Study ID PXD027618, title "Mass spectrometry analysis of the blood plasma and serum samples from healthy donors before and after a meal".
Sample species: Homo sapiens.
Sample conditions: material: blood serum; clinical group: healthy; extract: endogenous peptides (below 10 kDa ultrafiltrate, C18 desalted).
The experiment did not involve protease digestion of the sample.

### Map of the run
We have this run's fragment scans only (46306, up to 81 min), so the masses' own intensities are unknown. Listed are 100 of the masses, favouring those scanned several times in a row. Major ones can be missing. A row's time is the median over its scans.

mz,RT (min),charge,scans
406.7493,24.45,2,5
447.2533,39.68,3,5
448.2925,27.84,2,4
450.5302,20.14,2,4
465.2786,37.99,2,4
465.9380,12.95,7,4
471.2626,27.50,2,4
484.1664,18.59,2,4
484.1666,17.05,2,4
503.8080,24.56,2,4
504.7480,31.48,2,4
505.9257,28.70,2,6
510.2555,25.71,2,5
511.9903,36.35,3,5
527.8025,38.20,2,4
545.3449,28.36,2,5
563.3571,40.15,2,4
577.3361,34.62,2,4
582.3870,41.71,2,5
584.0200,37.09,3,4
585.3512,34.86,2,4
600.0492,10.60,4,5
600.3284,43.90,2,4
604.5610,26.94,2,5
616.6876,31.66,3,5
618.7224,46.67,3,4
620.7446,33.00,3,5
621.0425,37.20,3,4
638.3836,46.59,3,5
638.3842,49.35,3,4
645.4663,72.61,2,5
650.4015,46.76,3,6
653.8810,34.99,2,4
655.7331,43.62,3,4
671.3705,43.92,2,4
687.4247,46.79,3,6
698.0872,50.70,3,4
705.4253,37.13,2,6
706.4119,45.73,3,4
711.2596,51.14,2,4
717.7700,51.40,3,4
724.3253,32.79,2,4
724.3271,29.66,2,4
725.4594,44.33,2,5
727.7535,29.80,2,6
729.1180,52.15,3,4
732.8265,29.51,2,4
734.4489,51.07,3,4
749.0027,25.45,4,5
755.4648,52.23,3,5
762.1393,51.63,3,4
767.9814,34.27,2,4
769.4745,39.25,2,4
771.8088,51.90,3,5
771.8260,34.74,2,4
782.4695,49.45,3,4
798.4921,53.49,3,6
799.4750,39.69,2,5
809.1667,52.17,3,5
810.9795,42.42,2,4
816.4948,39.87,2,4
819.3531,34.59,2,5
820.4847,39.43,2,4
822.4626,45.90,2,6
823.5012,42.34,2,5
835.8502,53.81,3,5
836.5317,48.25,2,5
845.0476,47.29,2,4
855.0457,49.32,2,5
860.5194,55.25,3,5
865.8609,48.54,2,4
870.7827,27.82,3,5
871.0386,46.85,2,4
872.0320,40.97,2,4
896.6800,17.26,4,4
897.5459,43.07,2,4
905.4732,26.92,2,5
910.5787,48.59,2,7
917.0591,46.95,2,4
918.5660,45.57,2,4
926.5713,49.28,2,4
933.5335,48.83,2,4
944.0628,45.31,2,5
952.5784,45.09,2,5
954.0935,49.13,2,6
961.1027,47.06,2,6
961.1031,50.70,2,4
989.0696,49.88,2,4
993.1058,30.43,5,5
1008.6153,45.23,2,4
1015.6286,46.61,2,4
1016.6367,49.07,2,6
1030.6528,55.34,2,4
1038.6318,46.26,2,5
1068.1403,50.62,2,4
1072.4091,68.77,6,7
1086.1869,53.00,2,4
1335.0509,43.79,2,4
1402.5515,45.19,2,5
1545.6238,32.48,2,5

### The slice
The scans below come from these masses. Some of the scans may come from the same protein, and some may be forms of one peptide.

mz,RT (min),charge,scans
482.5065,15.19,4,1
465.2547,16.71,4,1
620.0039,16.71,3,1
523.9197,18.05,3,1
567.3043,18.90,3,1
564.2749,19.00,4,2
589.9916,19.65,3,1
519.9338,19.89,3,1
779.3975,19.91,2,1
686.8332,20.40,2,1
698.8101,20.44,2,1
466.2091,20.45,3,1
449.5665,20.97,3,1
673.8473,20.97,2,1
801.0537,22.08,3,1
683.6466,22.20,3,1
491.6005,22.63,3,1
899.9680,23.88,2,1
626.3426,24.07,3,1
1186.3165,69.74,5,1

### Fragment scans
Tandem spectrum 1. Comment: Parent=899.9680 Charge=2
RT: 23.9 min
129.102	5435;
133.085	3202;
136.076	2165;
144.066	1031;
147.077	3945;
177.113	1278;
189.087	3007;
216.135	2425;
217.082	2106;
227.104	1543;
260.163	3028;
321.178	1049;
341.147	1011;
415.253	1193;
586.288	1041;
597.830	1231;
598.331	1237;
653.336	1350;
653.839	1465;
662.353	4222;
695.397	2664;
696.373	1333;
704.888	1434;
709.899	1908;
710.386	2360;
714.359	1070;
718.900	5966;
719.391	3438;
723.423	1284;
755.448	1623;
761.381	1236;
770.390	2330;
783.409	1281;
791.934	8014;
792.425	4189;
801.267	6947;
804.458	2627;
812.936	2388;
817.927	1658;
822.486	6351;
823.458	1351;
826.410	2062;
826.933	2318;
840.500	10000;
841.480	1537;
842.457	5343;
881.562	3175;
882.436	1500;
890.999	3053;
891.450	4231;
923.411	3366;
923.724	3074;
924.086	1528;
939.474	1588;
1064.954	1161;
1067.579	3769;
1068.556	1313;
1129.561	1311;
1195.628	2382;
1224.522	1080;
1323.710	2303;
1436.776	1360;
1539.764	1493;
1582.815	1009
Annotated peaks:
  147.08 y1 +Q
  260.16 y2 +L
  1582.82 y13
  791.93 y13++
  842.46 y14++ +T
  217.08 b2 +DT
  826.41 b7
  939.47 b8 +L
  1067.58 b9 +K
  1195.63 b10 +Q
  598.33 b10++
  1323.71 b11 +Q
  662.35 b11++
  1539.76 b13 +SE
  770.39 b13++
  826.93 b14++ +L
  586.29 y5-H2O
  714.36 y6-H2O
  783.41 y13-NH3++
  653.34 b11-H2O++
  653.84 b11-NH3++
  761.38 b13-H2O++
  817.93 b14-H2O++
  189.09 a2
  891.45 precursor-NH3++
  341.15 internal PEN
  723.42 internal PENLRL
  792.43 y13++ isotope
Call: DTPENLRLKQQSELQ, probability 99%
Protein: LIM and SH3 domain protein 1 (LASP1, Q14847)

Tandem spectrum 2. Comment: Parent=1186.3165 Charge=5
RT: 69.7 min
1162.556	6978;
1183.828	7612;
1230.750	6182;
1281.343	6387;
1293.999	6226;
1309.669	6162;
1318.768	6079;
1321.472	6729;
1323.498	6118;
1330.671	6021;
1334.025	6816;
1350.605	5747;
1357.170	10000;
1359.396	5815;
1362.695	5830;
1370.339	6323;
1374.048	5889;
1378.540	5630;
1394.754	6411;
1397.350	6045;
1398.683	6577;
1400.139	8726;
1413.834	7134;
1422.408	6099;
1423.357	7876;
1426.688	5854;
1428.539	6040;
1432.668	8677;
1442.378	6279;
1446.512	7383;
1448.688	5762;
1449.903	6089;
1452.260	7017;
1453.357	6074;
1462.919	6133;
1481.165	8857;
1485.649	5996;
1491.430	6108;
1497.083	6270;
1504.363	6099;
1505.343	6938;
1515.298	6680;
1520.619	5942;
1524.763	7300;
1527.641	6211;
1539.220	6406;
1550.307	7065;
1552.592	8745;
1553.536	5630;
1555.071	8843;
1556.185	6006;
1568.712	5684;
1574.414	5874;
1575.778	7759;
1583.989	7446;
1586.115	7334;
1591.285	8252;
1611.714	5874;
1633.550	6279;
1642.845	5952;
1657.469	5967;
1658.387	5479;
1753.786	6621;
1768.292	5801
Annotated peaks: none made
Call: no confident match

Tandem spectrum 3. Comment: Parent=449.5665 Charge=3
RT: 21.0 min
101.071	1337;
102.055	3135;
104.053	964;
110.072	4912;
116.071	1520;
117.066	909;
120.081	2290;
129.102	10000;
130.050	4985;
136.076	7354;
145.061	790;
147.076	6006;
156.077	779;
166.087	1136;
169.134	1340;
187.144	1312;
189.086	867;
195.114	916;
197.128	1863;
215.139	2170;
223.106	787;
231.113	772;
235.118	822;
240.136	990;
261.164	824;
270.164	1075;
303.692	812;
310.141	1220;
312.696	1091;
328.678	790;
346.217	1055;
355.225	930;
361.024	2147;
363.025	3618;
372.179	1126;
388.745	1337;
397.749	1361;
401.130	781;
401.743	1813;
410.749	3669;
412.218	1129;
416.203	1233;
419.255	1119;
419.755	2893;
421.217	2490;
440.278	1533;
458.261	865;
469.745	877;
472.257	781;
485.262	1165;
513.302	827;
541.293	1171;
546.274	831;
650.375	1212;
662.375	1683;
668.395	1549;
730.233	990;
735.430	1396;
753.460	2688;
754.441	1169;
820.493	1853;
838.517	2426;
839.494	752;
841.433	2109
Annotated peaks:
  147.08 y1 +Q
  310.14 y2 +Y
  235.12 b2 +PH
  372.18 b3 +H
  485.26 b4 +I
  841.43 b8
  421.22 b8++
  469.75 b9++ +P
  130.05 y1-NH3
  412.22 b8-H2O++
  101.07 imm Q
  110.07 imm H
  136.08 imm Y
Call: PHHIPTSAPVYQ, probability 99%
Protein: LIM and SH3 domain protein 1 (LASP1, Q14847)

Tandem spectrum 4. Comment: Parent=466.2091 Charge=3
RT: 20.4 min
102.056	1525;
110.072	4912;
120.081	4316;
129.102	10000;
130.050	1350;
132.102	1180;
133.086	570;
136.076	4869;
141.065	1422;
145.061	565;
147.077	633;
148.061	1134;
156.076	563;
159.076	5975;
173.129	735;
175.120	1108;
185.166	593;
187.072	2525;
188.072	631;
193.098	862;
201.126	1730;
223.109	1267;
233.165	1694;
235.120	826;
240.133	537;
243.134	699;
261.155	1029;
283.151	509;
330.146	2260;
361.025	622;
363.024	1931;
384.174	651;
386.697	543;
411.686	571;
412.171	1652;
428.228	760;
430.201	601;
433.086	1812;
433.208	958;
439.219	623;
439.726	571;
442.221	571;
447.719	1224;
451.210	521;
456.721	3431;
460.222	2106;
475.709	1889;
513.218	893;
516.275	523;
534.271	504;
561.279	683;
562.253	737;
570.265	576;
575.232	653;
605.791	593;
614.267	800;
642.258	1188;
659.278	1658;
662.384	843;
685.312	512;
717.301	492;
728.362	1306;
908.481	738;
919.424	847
Annotated peaks:
  148.06 y1 +E
  261.16 y2 +L
  513.22 y4 +HD
  614.27 y5 +T
  685.31 y6 +A
  411.69 y7++ +H
  919.42 y8 +P
  460.22 y8++
  570.27 y10++ +GY
  605.79 y11++ +A
  187.07 b2 +DA
  575.23 b6
  130.05 y1-H2O
  243.13 y2-H2O
  451.21 y8-H2O++
  159.08 a2
  102.06 imm E
  110.07 imm H
  136.08 imm Y
  188.07 b2 isotope
Call: DAAGYPHATHDLE, probability 99%
Protein: Poly(rC)-binding protein 1 (PCBP1, Q15365)

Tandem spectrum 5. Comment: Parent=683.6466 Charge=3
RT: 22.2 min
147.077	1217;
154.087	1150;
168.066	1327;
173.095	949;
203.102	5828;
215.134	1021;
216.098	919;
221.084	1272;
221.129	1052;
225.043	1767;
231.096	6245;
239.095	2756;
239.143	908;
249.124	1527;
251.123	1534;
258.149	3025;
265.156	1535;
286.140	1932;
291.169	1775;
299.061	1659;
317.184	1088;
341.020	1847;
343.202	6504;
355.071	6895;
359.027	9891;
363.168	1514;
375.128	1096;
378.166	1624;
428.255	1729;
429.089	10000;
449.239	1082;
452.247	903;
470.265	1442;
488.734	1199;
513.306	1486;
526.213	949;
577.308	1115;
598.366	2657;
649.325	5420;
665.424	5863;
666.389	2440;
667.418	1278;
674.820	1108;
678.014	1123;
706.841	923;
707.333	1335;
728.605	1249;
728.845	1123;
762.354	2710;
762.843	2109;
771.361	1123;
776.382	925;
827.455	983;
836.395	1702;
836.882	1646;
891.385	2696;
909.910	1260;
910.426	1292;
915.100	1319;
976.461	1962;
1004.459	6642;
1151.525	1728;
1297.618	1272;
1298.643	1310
Annotated peaks:
  147.08 y1 +Q
  449.24 y4 +KSS
  577.31 y5 +K
  827.46 y7 +HL
  1297.62 y11
  649.33 y11++
  706.84 y12++ +D
  836.40 y14++ +MQ
  909.91 y15++ +F
  231.10 b2 +TE
  378.17 b3 +F
  216.10 y2-H2O
  470.27 y8-NH3++
  762.35 y13-NH3++
  203.10 a2
  375.13 internal MQD
  707.33 y12++ isotope
  762.84 y13-NH3++ isotope
  910.43 y15++ isotope
  1298.64 y11 isotope
Call: TEFMQDPDEEHLKKSSQ, probability 99%
Protein: PDZ and LIM domain protein 7 (PDLIM7, Q9NR12)

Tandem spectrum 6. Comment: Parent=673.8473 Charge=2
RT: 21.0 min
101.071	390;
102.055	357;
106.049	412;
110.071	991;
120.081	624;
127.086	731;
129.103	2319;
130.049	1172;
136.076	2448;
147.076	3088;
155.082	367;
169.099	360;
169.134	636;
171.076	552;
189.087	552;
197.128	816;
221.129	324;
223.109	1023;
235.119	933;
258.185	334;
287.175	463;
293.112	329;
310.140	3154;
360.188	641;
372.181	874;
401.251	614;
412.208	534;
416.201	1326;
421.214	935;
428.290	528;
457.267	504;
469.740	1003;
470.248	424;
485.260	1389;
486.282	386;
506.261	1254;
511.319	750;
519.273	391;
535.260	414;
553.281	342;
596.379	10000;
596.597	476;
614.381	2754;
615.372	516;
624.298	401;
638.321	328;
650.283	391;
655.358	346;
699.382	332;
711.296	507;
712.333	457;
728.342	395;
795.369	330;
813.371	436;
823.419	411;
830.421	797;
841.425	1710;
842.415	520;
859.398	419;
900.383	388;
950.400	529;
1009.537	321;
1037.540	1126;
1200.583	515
The same neutral mass as scan 3, in a different charge state and at about the same time. Shared peaks include that scan's b2, b3, b4, b8, b8++, b9++, y1 and y2.
Annotated peaks:
  147.08 y1 +Q
  310.14 y2 +Y
  506.26 y4 +PV
  235.12 b2 +PH
  372.18 b3 +H
  485.26 b4 +I
  841.43 b8
  421.21 b8++
  469.74 b9++ +P
  1037.54 b10 +V
  519.27 b10++
  1200.58 b11 +Y
  130.05 y1-NH3
  293.11 y2-NH3
  823.42 b8-H2O
  412.21 b8-H2O++
  457.27 a4
  360.19 internal PVY
  101.07 imm Q
  110.07 imm H
  136.08 imm Y
  470.25 b9++ isotope
  842.42 b8 isotope
Call: PHHIPTSAPVYQ, probability 99%
Protein: LIM and SH3 domain protein 1 (LASP1, Q14847)

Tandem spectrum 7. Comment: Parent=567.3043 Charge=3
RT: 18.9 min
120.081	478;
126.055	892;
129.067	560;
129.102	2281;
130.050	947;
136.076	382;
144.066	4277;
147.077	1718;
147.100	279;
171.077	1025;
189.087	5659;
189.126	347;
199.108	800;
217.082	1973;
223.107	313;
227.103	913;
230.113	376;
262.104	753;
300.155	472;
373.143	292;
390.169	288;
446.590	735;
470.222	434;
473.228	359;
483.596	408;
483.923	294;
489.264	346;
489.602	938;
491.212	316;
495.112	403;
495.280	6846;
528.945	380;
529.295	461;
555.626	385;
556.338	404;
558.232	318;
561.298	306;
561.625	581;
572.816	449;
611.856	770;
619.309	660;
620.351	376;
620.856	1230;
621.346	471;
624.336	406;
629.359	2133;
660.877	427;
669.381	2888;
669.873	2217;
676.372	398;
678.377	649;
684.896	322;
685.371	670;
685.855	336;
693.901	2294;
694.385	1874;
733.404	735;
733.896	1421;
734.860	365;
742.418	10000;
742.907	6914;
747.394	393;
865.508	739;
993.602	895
Annotated peaks:
  147.08 y1 +Q
  262.10 y2 +D
  390.17 y3 +Q
  491.21 y4 +T
  619.31 y5 +K
  747.39 y6 +K
  572.82 y9++ +QRI
  629.36 y10++ +L
  693.90 y11++ +E
  742.42 y12++ +P
  495.28 y12+++
  217.08 b2 +DT
  129.07 y1-H2O
  130.05 y1-NH3
  373.14 y3-NH3
  620.35 y10-H2O++
  620.86 y10-NH3++
  684.90 y11-H2O++
  685.37 y11-NH3++
  733.40 y12-H2O++
  733.90 y12-NH3++
  189.09 a2
  561.30 precursor-H2O+++
  561.63 precursor-NH3+++
  199.11 internal TP
  227.10 internal PE
  230.11 internal TQ
  742.91 y12++ isotope
Call: DTPELQRIKKTQDQ, probability 99%
Protein: LIM and SH3 domain protein 1 (LASP1, Q14847)

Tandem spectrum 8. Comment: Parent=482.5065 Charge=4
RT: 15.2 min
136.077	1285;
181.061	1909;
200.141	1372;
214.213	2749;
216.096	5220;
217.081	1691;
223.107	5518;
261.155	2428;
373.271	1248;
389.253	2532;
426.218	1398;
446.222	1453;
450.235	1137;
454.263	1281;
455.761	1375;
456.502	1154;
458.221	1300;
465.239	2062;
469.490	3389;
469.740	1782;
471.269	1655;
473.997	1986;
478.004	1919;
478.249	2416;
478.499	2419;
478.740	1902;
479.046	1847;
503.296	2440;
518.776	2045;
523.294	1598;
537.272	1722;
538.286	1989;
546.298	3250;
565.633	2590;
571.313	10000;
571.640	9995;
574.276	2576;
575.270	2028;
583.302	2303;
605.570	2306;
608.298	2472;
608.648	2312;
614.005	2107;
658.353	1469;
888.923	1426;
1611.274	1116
Annotated peaks:
  261.16 y3 +GKG
  389.25 y4 +K
  503.30 y5 +N
  454.26 y8++ +FEK
  518.78 y9++ +E
  583.30 y10++ +E
  538.29 y13+++ +RYK
  571.31 y14+++ +V
  614.01 y15+++ +Q
  216.10 b2 +SQ
  471.27 b4 +VR
  446.22 b7++ +YKE
  574.28 y10-H2O++
  575.27 b9-H2O++
  478.00 precursor-H2O++++
  478.25 precursor-NH3++++
  136.08 imm Y
  478.50 precursor-NH3++++ isotope
  571.64 y14+++ isotope
Call: SQVRYKEEFEKNKGKG, probability 99%
Protein: LIM and SH3 domain protein 1 (LASP1, Q14847)

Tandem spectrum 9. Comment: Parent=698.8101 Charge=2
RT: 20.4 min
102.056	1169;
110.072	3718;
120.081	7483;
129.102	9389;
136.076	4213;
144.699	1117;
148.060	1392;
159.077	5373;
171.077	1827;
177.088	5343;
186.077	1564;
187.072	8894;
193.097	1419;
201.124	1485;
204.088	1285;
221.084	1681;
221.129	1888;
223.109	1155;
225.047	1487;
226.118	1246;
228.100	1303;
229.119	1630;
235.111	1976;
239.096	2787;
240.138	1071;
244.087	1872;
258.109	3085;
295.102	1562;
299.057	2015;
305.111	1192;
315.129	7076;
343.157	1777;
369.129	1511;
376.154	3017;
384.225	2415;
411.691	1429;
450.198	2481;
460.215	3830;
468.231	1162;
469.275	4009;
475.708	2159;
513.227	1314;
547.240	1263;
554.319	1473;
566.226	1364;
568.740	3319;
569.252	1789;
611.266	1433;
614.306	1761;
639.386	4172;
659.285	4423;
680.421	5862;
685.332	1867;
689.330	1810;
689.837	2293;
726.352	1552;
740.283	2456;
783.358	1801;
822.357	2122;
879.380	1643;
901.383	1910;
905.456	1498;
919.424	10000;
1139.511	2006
The same neutral mass as scan 4, in a different charge state and at about the same time. The peaks in common include scan 4's b2, y1, y4, y7++, y8 and y8++.
Annotated peaks:
  148.06 y1 +E
  513.23 y4 +HDL
  343.16 y6++ +AT
  822.36 y7 +H
  411.69 y7++
  919.42 y8 +P
  460.22 y8++
  1139.51 y10 +GY
  187.07 b2 +DA
  258.11 b3 +A
  315.13 b4 +G
  568.74 b11++
  159.08 a2
  659.29 internal PHATHD
  102.06 imm E
  110.07 imm H
  136.08 imm Y
  569.25 b11++ isotope
Call: DAAGYPHATHDLE, probability 99%
Protein: Poly(rC)-binding protein 1 (PCBP1, Q15365)

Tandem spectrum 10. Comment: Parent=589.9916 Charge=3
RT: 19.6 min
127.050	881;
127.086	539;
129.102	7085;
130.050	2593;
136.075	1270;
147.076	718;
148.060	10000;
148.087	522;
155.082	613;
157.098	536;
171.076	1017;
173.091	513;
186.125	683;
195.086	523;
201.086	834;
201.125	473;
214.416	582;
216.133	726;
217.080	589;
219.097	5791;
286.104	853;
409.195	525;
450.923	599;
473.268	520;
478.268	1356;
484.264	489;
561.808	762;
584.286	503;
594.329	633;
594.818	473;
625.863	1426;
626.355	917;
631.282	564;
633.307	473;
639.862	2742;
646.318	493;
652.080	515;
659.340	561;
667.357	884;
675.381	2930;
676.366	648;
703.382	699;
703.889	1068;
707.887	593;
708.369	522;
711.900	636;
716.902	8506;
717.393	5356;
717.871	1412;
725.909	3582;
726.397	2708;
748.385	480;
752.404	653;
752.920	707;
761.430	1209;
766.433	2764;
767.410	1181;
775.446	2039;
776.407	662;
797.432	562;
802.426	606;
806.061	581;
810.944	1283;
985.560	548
Annotated peaks:
  148.06 y1 +E
  219.10 y2 +A
  646.32 y7
  584.29 y12++
  157.10 b2 +VG
  473.27 b5 +SKT
  985.56 b10
  561.81 b11++ +H
  639.86 b13++ +GV
  675.38 b14++ +A
  725.91 b15++ +T
  775.45 b16++ +V
  810.94 b17++ +A
  130.05 y1-H2O
  201.09 y2-H2O
  797.43 y16-H2O++
  484.26 b10-H2O++
  716.90 b15-H2O++
  717.39 b15-NH3++
  766.43 b16-H2O++
  802.43 b17-NH3++
  129.10 a2
  216.13 a3
  155.08 internal AT-H2O
  173.09 internal AT
  195.09 internal HG
  201.13 internal TV
Call: VGSKTKEGVVHGVATVAE, probability 99%
Protein: Alpha-synuclein (SNCA, P37840)

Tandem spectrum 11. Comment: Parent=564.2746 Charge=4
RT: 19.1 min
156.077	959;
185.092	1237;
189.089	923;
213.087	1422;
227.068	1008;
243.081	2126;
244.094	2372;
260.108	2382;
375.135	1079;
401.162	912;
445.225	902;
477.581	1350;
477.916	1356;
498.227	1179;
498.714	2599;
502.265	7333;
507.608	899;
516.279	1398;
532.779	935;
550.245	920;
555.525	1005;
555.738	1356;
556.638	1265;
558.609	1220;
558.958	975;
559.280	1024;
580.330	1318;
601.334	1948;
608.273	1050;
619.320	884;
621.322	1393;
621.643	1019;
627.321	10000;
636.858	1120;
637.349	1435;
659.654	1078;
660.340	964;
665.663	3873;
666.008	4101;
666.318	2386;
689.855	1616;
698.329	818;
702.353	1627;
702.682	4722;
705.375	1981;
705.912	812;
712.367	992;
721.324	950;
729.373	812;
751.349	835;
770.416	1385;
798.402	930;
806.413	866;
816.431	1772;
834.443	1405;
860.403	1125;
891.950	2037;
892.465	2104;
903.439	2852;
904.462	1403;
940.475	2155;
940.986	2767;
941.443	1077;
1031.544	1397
Annotated peaks:
  502.27 y4
  601.33 y5 +V
  729.37 y6 +Q
  816.43 y7 +S
  903.44 y8 +S
  1031.54 y9 +K
  516.28 y9++
  580.33 y10++ +K
  636.86 y11++ +L
  705.38 y12++ +H
  834.44 y14++ +EE
  556.64 y14+++
  891.95 y15++ +D
  940.48 y16++ +P
  627.32 y16+++
  665.66 y17+++ +D
  260.11 b2 +MQ
  375.14 b3 +D
  712.37 y6-NH3
  798.40 y7-H2O
  243.08 b2-NH3
  185.09 internal DP-CO
  213.09 internal DP
  244.09 internal QD
  721.32 internal PDEEHL
  637.35 y11++ isotope
  666.01 y17+++ isotope
  892.47 y15++ isotope
  940.99 y16++ isotope
Call: MQDPDEEHLKKSSQVPRTE, probability 99%
Protein: PDZ and LIM domain protein 7 (PDLIM7, Q9NR12)

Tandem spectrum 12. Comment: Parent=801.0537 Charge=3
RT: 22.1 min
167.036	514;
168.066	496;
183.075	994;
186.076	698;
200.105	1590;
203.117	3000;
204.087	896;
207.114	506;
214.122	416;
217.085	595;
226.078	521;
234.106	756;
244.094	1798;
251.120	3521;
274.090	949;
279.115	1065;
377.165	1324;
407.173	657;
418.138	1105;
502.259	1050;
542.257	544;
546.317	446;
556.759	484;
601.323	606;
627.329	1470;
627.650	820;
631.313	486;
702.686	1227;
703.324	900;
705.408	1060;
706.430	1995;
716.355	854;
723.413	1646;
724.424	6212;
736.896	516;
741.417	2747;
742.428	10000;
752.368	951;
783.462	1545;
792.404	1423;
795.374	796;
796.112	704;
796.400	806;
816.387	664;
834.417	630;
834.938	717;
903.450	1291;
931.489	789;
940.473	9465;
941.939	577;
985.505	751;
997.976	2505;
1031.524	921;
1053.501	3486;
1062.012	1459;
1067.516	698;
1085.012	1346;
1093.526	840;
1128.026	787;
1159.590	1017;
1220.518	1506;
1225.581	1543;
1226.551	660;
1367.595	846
Compared with scan 11, the neutral mass is about 147.07 Da heavier. Shared peaks include scan 11's y4, y5, y8, y9 and y16++. Moved by the same mass: that scan's b2 to 407.17 (b3 here).
Annotated peaks:
  502.26 y4
  601.32 y5 +V
  903.45 y8 +SSQ
  1031.52 y9 +K
  705.41 y12++ +HLK
  834.42 y14++ +EE
  940.47 y16++ +PD
  997.98 y17++ +D
  1062.01 y18++ +Q
  279.12 b2 +FM
  407.17 b3 +Q
  931.49 y16-H2O++
  1053.50 y18-NH3++
  941.94 b16-NH3++
  251.12 a2
  795.37 precursor-NH3+++
Call: FMQDPDEEHLKKSSQVPRTE, probability 90%
Protein: PDZ and LIM domain protein 7 (PDLIM7, Q9NR12)

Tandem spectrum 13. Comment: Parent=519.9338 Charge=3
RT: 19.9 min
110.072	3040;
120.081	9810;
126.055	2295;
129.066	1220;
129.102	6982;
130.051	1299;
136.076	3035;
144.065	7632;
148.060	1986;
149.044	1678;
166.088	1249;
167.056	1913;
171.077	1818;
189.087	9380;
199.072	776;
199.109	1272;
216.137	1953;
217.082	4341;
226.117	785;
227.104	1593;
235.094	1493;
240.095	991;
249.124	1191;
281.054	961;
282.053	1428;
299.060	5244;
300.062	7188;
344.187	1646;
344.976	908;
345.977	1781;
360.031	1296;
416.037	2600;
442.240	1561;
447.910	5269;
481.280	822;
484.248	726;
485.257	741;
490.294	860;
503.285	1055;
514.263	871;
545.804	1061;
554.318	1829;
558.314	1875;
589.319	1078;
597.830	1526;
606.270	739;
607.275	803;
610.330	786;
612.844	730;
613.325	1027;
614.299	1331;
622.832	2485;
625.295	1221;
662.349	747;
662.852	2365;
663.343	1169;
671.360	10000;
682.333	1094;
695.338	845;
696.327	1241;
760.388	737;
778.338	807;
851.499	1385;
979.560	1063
Against scan 1, this peptide measures about 241.14 Da lighter. The peaks in common include scan 1's b2 and b11++. Moved by the same mass, divided by the ion's charge: scan 1's y13++ to 671.36 (y11++ here).
Annotated peaks:
  148.06 y1 +E
  235.09 y2 +S
  558.31 y9++
  622.83 y10++ +E
  671.36 y11++ +P
  447.91 y11+++
  217.08 b2 +DT
  662.35 b11++
  130.05 y1-H2O
  662.85 y11-NH3++
  199.07 b2-H2O
  589.32 b10-H2O++
  189.09 a2
  514.26 precursor-NH3+++
  610.33 internal PENLR
  663.34 y11-NH3++ isotope
Call: DTPENLRLKQQSE, probability 90%
Protein: LIM and SH3 domain protein 1 (LASP1, Q14847)

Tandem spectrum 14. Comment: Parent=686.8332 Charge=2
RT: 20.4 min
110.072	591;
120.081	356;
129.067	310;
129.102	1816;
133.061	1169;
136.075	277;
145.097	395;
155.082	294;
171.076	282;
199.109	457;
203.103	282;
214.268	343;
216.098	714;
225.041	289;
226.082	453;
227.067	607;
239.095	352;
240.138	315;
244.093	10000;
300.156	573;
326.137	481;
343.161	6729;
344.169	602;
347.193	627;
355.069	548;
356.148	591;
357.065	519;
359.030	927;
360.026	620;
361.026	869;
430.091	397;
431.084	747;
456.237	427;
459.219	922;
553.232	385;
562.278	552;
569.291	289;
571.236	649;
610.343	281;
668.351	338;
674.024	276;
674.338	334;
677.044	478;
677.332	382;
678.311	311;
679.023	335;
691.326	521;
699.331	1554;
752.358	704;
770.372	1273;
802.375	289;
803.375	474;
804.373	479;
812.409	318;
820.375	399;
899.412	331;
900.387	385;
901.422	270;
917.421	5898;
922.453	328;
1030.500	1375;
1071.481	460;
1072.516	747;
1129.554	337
Annotated peaks:
  347.19 y3 +KAE
  562.28 y5 +SQ
  691.33 y6 +E
  820.38 y7 +E
  917.42 y8 +P
  459.22 y8++
  1030.50 y9 +L
  1129.55 y10 +V
  244.09 b2 +DQ
  343.16 b3 +V
  456.24 b4 +L
  802.38 y7-H2O
  899.41 y8-H2O
  900.39 y8-NH3
  226.08 b2-H2O
  227.07 b2-NH3
  326.14 b3-NH3
  569.29 b10-NH3++
  216.10 a2
  678.31 precursor-NH3++
  356.15 internal PEE
  571.24 internal PEESQ
  699.33 internal PEESQK
  344.17 b3 isotope
Call: DQVLPEESQKAE, probability 99%
Protein: WD repeat-containing protein 44 (WDR44, Q5JSH3)

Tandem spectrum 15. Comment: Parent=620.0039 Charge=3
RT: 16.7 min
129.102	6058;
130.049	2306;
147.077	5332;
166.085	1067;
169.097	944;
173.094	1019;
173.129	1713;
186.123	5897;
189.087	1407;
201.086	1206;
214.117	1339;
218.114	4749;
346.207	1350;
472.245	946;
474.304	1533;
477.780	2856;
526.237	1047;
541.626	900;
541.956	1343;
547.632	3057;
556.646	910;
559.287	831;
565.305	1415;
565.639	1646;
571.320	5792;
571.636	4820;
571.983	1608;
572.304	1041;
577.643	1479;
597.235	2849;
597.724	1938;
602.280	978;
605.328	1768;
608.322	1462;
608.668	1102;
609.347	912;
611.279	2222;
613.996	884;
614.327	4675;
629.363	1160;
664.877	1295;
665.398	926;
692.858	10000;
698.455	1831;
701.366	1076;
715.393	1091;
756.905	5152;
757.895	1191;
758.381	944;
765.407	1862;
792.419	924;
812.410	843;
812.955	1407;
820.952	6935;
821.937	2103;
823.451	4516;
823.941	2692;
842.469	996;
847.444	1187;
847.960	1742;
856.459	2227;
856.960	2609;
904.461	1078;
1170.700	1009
Annotated peaks:
  147.08 y1 +Q
  218.11 y2 +A
  346.21 y3 +K
  474.30 y4 +K
  904.46 y8
  559.29 y10++ +GR
  472.25 b4
  477.78 b9++
  692.86 b13++
  756.91 b14++ +K
  820.95 b15++ +K
  856.46 b16++ +A
  130.05 y1-NH3
  201.09 y2-NH3
  571.32 y5-H2O
  572.30 y5-NH3
  847.96 b16-NH3++
  173.13 a2
  614.00 precursor-H2O+++
  614.33 precursor-NH3+++
  856.96 b16++ isotope
Call: TVRDAVVGRPSMDKKAQ, probability 90%
Protein: Atlastin-3 (ATL3, Q6DD88)

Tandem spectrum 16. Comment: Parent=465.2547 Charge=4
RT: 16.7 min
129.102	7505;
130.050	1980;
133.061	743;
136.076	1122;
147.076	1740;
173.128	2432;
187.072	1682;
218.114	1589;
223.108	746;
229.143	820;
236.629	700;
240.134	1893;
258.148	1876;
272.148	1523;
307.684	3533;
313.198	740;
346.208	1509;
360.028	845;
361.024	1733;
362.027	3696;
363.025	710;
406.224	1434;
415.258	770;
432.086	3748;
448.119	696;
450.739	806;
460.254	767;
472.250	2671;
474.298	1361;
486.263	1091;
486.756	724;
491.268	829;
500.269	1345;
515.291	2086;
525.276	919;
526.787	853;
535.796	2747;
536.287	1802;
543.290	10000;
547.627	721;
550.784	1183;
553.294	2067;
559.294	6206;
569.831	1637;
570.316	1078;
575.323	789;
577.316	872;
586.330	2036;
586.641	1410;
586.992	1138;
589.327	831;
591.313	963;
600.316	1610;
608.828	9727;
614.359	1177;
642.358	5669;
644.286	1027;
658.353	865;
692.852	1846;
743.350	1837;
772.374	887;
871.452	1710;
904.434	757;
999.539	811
Same neutral mass as scan 15, in a different charge state and at about the same time. Recurring here: that scan's b4, b13++, y1, y2, y3, y4 and y10++.
Annotated peaks:
  147.08 y1 +Q
  218.11 y2 +A
  346.21 y3 +K
  474.30 y4 +K
  589.33 y5 +D
  904.43 y8 +PSM
  559.29 y10++ +GR
  608.83 y11++ +V
  406.22 y11+++
  658.35 y12++ +V
  553.29 y15+++ +RDA
  586.33 y16+++ +V
  472.25 b4
  236.63 b4++
  543.29 b5 +A
  272.15 b5++
  642.36 b6 +V
  569.83 b11++
  692.85 b13++ +MD
  547.63 b15+++ +KK
  130.05 y1-NH3
  229.14 y4-NH3++
  550.78 y10-NH3++
  600.32 y11-NH3++
  525.28 b5-H2O
  173.13 a2
  515.29 a5
  614.36 a6
  187.07 internal DA
  313.20 internal VGR
Call: TVRDAVVGRPSMDKKAQ, probability 99%
Protein: Atlastin-3 (ATL3, Q6DD88)

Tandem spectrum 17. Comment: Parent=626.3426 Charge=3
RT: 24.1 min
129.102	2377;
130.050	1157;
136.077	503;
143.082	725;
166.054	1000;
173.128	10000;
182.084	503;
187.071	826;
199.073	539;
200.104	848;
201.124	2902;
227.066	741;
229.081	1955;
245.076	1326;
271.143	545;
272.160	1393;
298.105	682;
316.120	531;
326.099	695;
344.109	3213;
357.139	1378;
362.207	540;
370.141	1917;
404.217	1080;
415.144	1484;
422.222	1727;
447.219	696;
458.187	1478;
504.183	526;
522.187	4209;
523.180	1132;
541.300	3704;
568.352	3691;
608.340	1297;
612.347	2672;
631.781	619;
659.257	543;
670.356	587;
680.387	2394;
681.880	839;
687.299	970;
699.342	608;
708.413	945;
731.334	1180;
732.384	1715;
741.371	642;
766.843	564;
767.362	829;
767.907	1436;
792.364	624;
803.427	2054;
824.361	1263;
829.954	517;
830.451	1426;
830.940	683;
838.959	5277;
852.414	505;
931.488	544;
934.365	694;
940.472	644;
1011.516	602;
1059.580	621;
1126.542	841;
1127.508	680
Annotated peaks:
  447.22 y4
  931.49 y8
  1059.58 y9 +K
  681.88 y12++ +GFV
  732.38 y13++ +T
  767.91 y14++ +A
  803.43 y15++ +A
  838.96 y16++ +A
  201.12 b2 +SI
  272.16 b3 +A
  130.05 y1-H2O
  245.08 y2-NH3
  670.36 y6-H2O
  829.95 y16-H2O++
  830.45 y16-NH3++
  173.13 a2
  830.94 y16-NH3++ isotope
Call: SIAAATGFVKKDQLGKNE, probability 90%
Protein: Alpha-synuclein (SNCA, P37840)

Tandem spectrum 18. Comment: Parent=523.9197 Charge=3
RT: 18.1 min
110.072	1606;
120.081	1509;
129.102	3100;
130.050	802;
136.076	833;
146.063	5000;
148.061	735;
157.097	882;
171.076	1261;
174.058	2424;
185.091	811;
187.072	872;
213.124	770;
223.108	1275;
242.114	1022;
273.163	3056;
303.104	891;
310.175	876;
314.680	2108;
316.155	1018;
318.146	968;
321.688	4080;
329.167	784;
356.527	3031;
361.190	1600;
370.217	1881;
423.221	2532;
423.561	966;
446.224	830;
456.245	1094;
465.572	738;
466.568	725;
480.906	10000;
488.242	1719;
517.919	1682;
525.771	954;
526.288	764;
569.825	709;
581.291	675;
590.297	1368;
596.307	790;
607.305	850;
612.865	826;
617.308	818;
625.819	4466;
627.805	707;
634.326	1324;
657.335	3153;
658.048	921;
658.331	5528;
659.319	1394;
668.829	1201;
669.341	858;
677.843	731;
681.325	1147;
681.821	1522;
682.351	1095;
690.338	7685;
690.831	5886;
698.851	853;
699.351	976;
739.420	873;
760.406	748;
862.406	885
Annotated peaks:
  148.06 y1 +E
  316.16 y3 +PA
  314.68 y5++ +RR
  456.25 y8++ +GPE
  634.33 y11++ +AER
  423.22 y11+++
  698.85 y12++ +E
  174.06 b1 +(ac)-M
  303.10 b2 +E
  627.81 b10++
  130.05 y1-H2O
  525.77 y9-NH3++
  590.30 y10-NH3++
  625.82 y11-NH3++
  690.34 y12-NH3++
  146.06 a1
  517.92 precursor-H2O+++
  423.56 y11+++ isotope
  690.83 y12-NH3++ isotope
  699.35 y12++ isotope
Call: (ac)-MEAERGPERRPAE, probability 80%
Protein: Tubulin--tyrosine ligase-like protein 12 (TTLL12, Q14166), if the peptide is right

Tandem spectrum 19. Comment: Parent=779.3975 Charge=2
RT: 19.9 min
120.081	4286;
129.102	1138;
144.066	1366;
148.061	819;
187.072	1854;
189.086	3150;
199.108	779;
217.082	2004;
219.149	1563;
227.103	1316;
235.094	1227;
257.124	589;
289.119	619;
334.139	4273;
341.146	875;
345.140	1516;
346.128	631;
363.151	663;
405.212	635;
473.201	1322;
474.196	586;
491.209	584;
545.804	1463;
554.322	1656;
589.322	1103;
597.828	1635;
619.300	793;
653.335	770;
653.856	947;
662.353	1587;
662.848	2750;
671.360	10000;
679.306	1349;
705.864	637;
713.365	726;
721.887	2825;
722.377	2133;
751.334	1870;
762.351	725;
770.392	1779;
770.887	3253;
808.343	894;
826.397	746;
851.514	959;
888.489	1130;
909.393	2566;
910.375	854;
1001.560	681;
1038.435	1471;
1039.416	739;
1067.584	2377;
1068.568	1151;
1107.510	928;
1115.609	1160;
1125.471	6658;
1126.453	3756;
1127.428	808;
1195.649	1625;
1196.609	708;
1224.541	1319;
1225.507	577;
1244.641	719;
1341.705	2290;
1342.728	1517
Same neutral mass as scan 13, in a different charge state and at about the same time. Recurring here: scan 13's b2, b11++, y1, y2 and y11++.
Annotated peaks:
  148.06 y1 +E
  235.09 y2 +S
  363.15 y3 +Q
  491.21 y4 +Q
  619.30 y5 +K
  888.49 y7 +RL
  1001.56 y8 +L
  1115.61 y9 +N
  1244.64 y10 +E
  1341.71 y11 +P
  671.36 y11++
  721.89 y12++ +T
  217.08 b2 +DT
  826.40 b7
  1067.58 b9 +LK
  1195.65 b10 +Q
  662.35 b11++ +Q
  705.86 b12++ +S
  345.14 y3-H2O
  346.13 y3-NH3
  473.20 y4-H2O
  474.20 y4-NH3
  662.85 y11-NH3++
  713.37 y12-NH3++
  589.32 b10-H2O++
  653.34 b11-H2O++
  653.86 b11-NH3++
  189.09 a2
  770.39 precursor-H2O++
  770.89 precursor-NH3++
  199.11 internal TP
  227.10 internal PE
  257.12 internal QQ
  341.15 internal PEN
  722.38 y12++ isotope
  1342.73 y11 isotope
Call: DTPENLRLKQQSE, probability 99%
Protein: LIM and SH3 domain protein 1 (LASP1, Q14847)

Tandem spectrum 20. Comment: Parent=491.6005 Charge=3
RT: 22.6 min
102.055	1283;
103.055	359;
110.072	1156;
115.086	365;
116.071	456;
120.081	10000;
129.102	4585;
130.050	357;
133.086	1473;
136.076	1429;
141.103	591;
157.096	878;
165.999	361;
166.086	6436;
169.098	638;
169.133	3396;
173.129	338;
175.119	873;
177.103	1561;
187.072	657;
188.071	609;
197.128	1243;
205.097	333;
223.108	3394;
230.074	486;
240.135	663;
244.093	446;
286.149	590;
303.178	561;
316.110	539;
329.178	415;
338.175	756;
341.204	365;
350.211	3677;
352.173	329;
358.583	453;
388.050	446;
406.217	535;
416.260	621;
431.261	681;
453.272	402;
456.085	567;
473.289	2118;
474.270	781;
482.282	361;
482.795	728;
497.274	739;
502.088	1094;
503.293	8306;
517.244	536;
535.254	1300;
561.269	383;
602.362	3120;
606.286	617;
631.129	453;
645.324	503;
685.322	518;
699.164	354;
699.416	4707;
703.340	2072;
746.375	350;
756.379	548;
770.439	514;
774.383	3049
Annotated peaks:
  175.12 y1 +R
  303.18 y2 +Q
  416.26 y3 +I
  503.29 y4 +S
  602.36 y5 +V
  699.42 y6 +P
  350.21 y6++
  535.25 b5
  703.34 b7 +PA
  352.17 b7++
  774.38 b8 +A
  286.15 y2-NH3
  341.20 y6-H2O++
  517.24 b5-H2O
  685.32 b7-H2O
  746.38 a8
  240.14 internal PAA
  329.18 internal SIQ
  102.06 imm E
  136.08 imm Y
Call: GGYKEPAAPVSIQR, probability 99%
Protein: LIM and SH3 domain protein 1 (LASP1, Q14847)

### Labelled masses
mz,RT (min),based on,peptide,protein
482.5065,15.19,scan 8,SQVRYKEEFEKNKGKG,LASP1
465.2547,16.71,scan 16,TVRDAVVGRPSMDKKAQ,ATL3
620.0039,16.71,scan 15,TVRDAVVGRPSMDKKAQ,ATL3
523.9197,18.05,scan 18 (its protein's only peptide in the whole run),(ac)-MEAERGPERRPAE (uncertain),"TTLL12, if the peptide is right (rests on one peptide)"
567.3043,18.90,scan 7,DTPELQRIKKTQDQ,LASP1
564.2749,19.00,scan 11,MQDPDEEHLKKSSQVPRTE,PDLIM7
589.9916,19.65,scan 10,VGSKTKEGVVHGVATVAE,SNCA
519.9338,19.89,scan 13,DTPENLRLKQQSE,LASP1
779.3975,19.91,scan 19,DTPENLRLKQQSE,LASP1
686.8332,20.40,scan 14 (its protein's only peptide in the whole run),DQVLPEESQKAE,WDR44 (rests on one peptide)
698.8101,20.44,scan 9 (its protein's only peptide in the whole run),DAAGYPHATHDLE,PCBP1 (rests on one peptide)
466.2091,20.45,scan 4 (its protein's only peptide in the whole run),DAAGYPHATHDLE,PCBP1 (rests on one peptide)
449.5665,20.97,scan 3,PHHIPTSAPVYQ,LASP1
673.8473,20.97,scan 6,PHHIPTSAPVYQ,LASP1
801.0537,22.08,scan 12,FMQDPDEEHLKKSSQVPRTE,PDLIM7
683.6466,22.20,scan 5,TEFMQDPDEEHLKKSSQ,PDLIM7
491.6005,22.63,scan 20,GGYKEPAAPVSIQR,LASP1
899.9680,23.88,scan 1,DTPENLRLKQQSELQ,LASP1
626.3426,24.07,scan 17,SIAAATGFVKKDQLGKNE,SNCA
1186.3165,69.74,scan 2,unknown,-

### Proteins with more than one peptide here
- Scans 1, 3, 6, 7, 8, 13, 19 and 20: 6 peptides of LIM and SH3 domain protein 1 (LASP1, Q14847). These scans cover residues 67-97, 103-116, 161-172 and 184-197 of its 261 residues.
- Scans 5, 11 and 12: 3 peptides of PDZ and LIM domain protein 7 (PDLIM7, Q9NR12). These scans cover residues 176-197 of its 457 residues.
- Scans 10 and 17: 2 peptides of Alpha-synuclein (SNCA, P37840). These scans cover residues 40-57 and 87-104 of its 140 residues.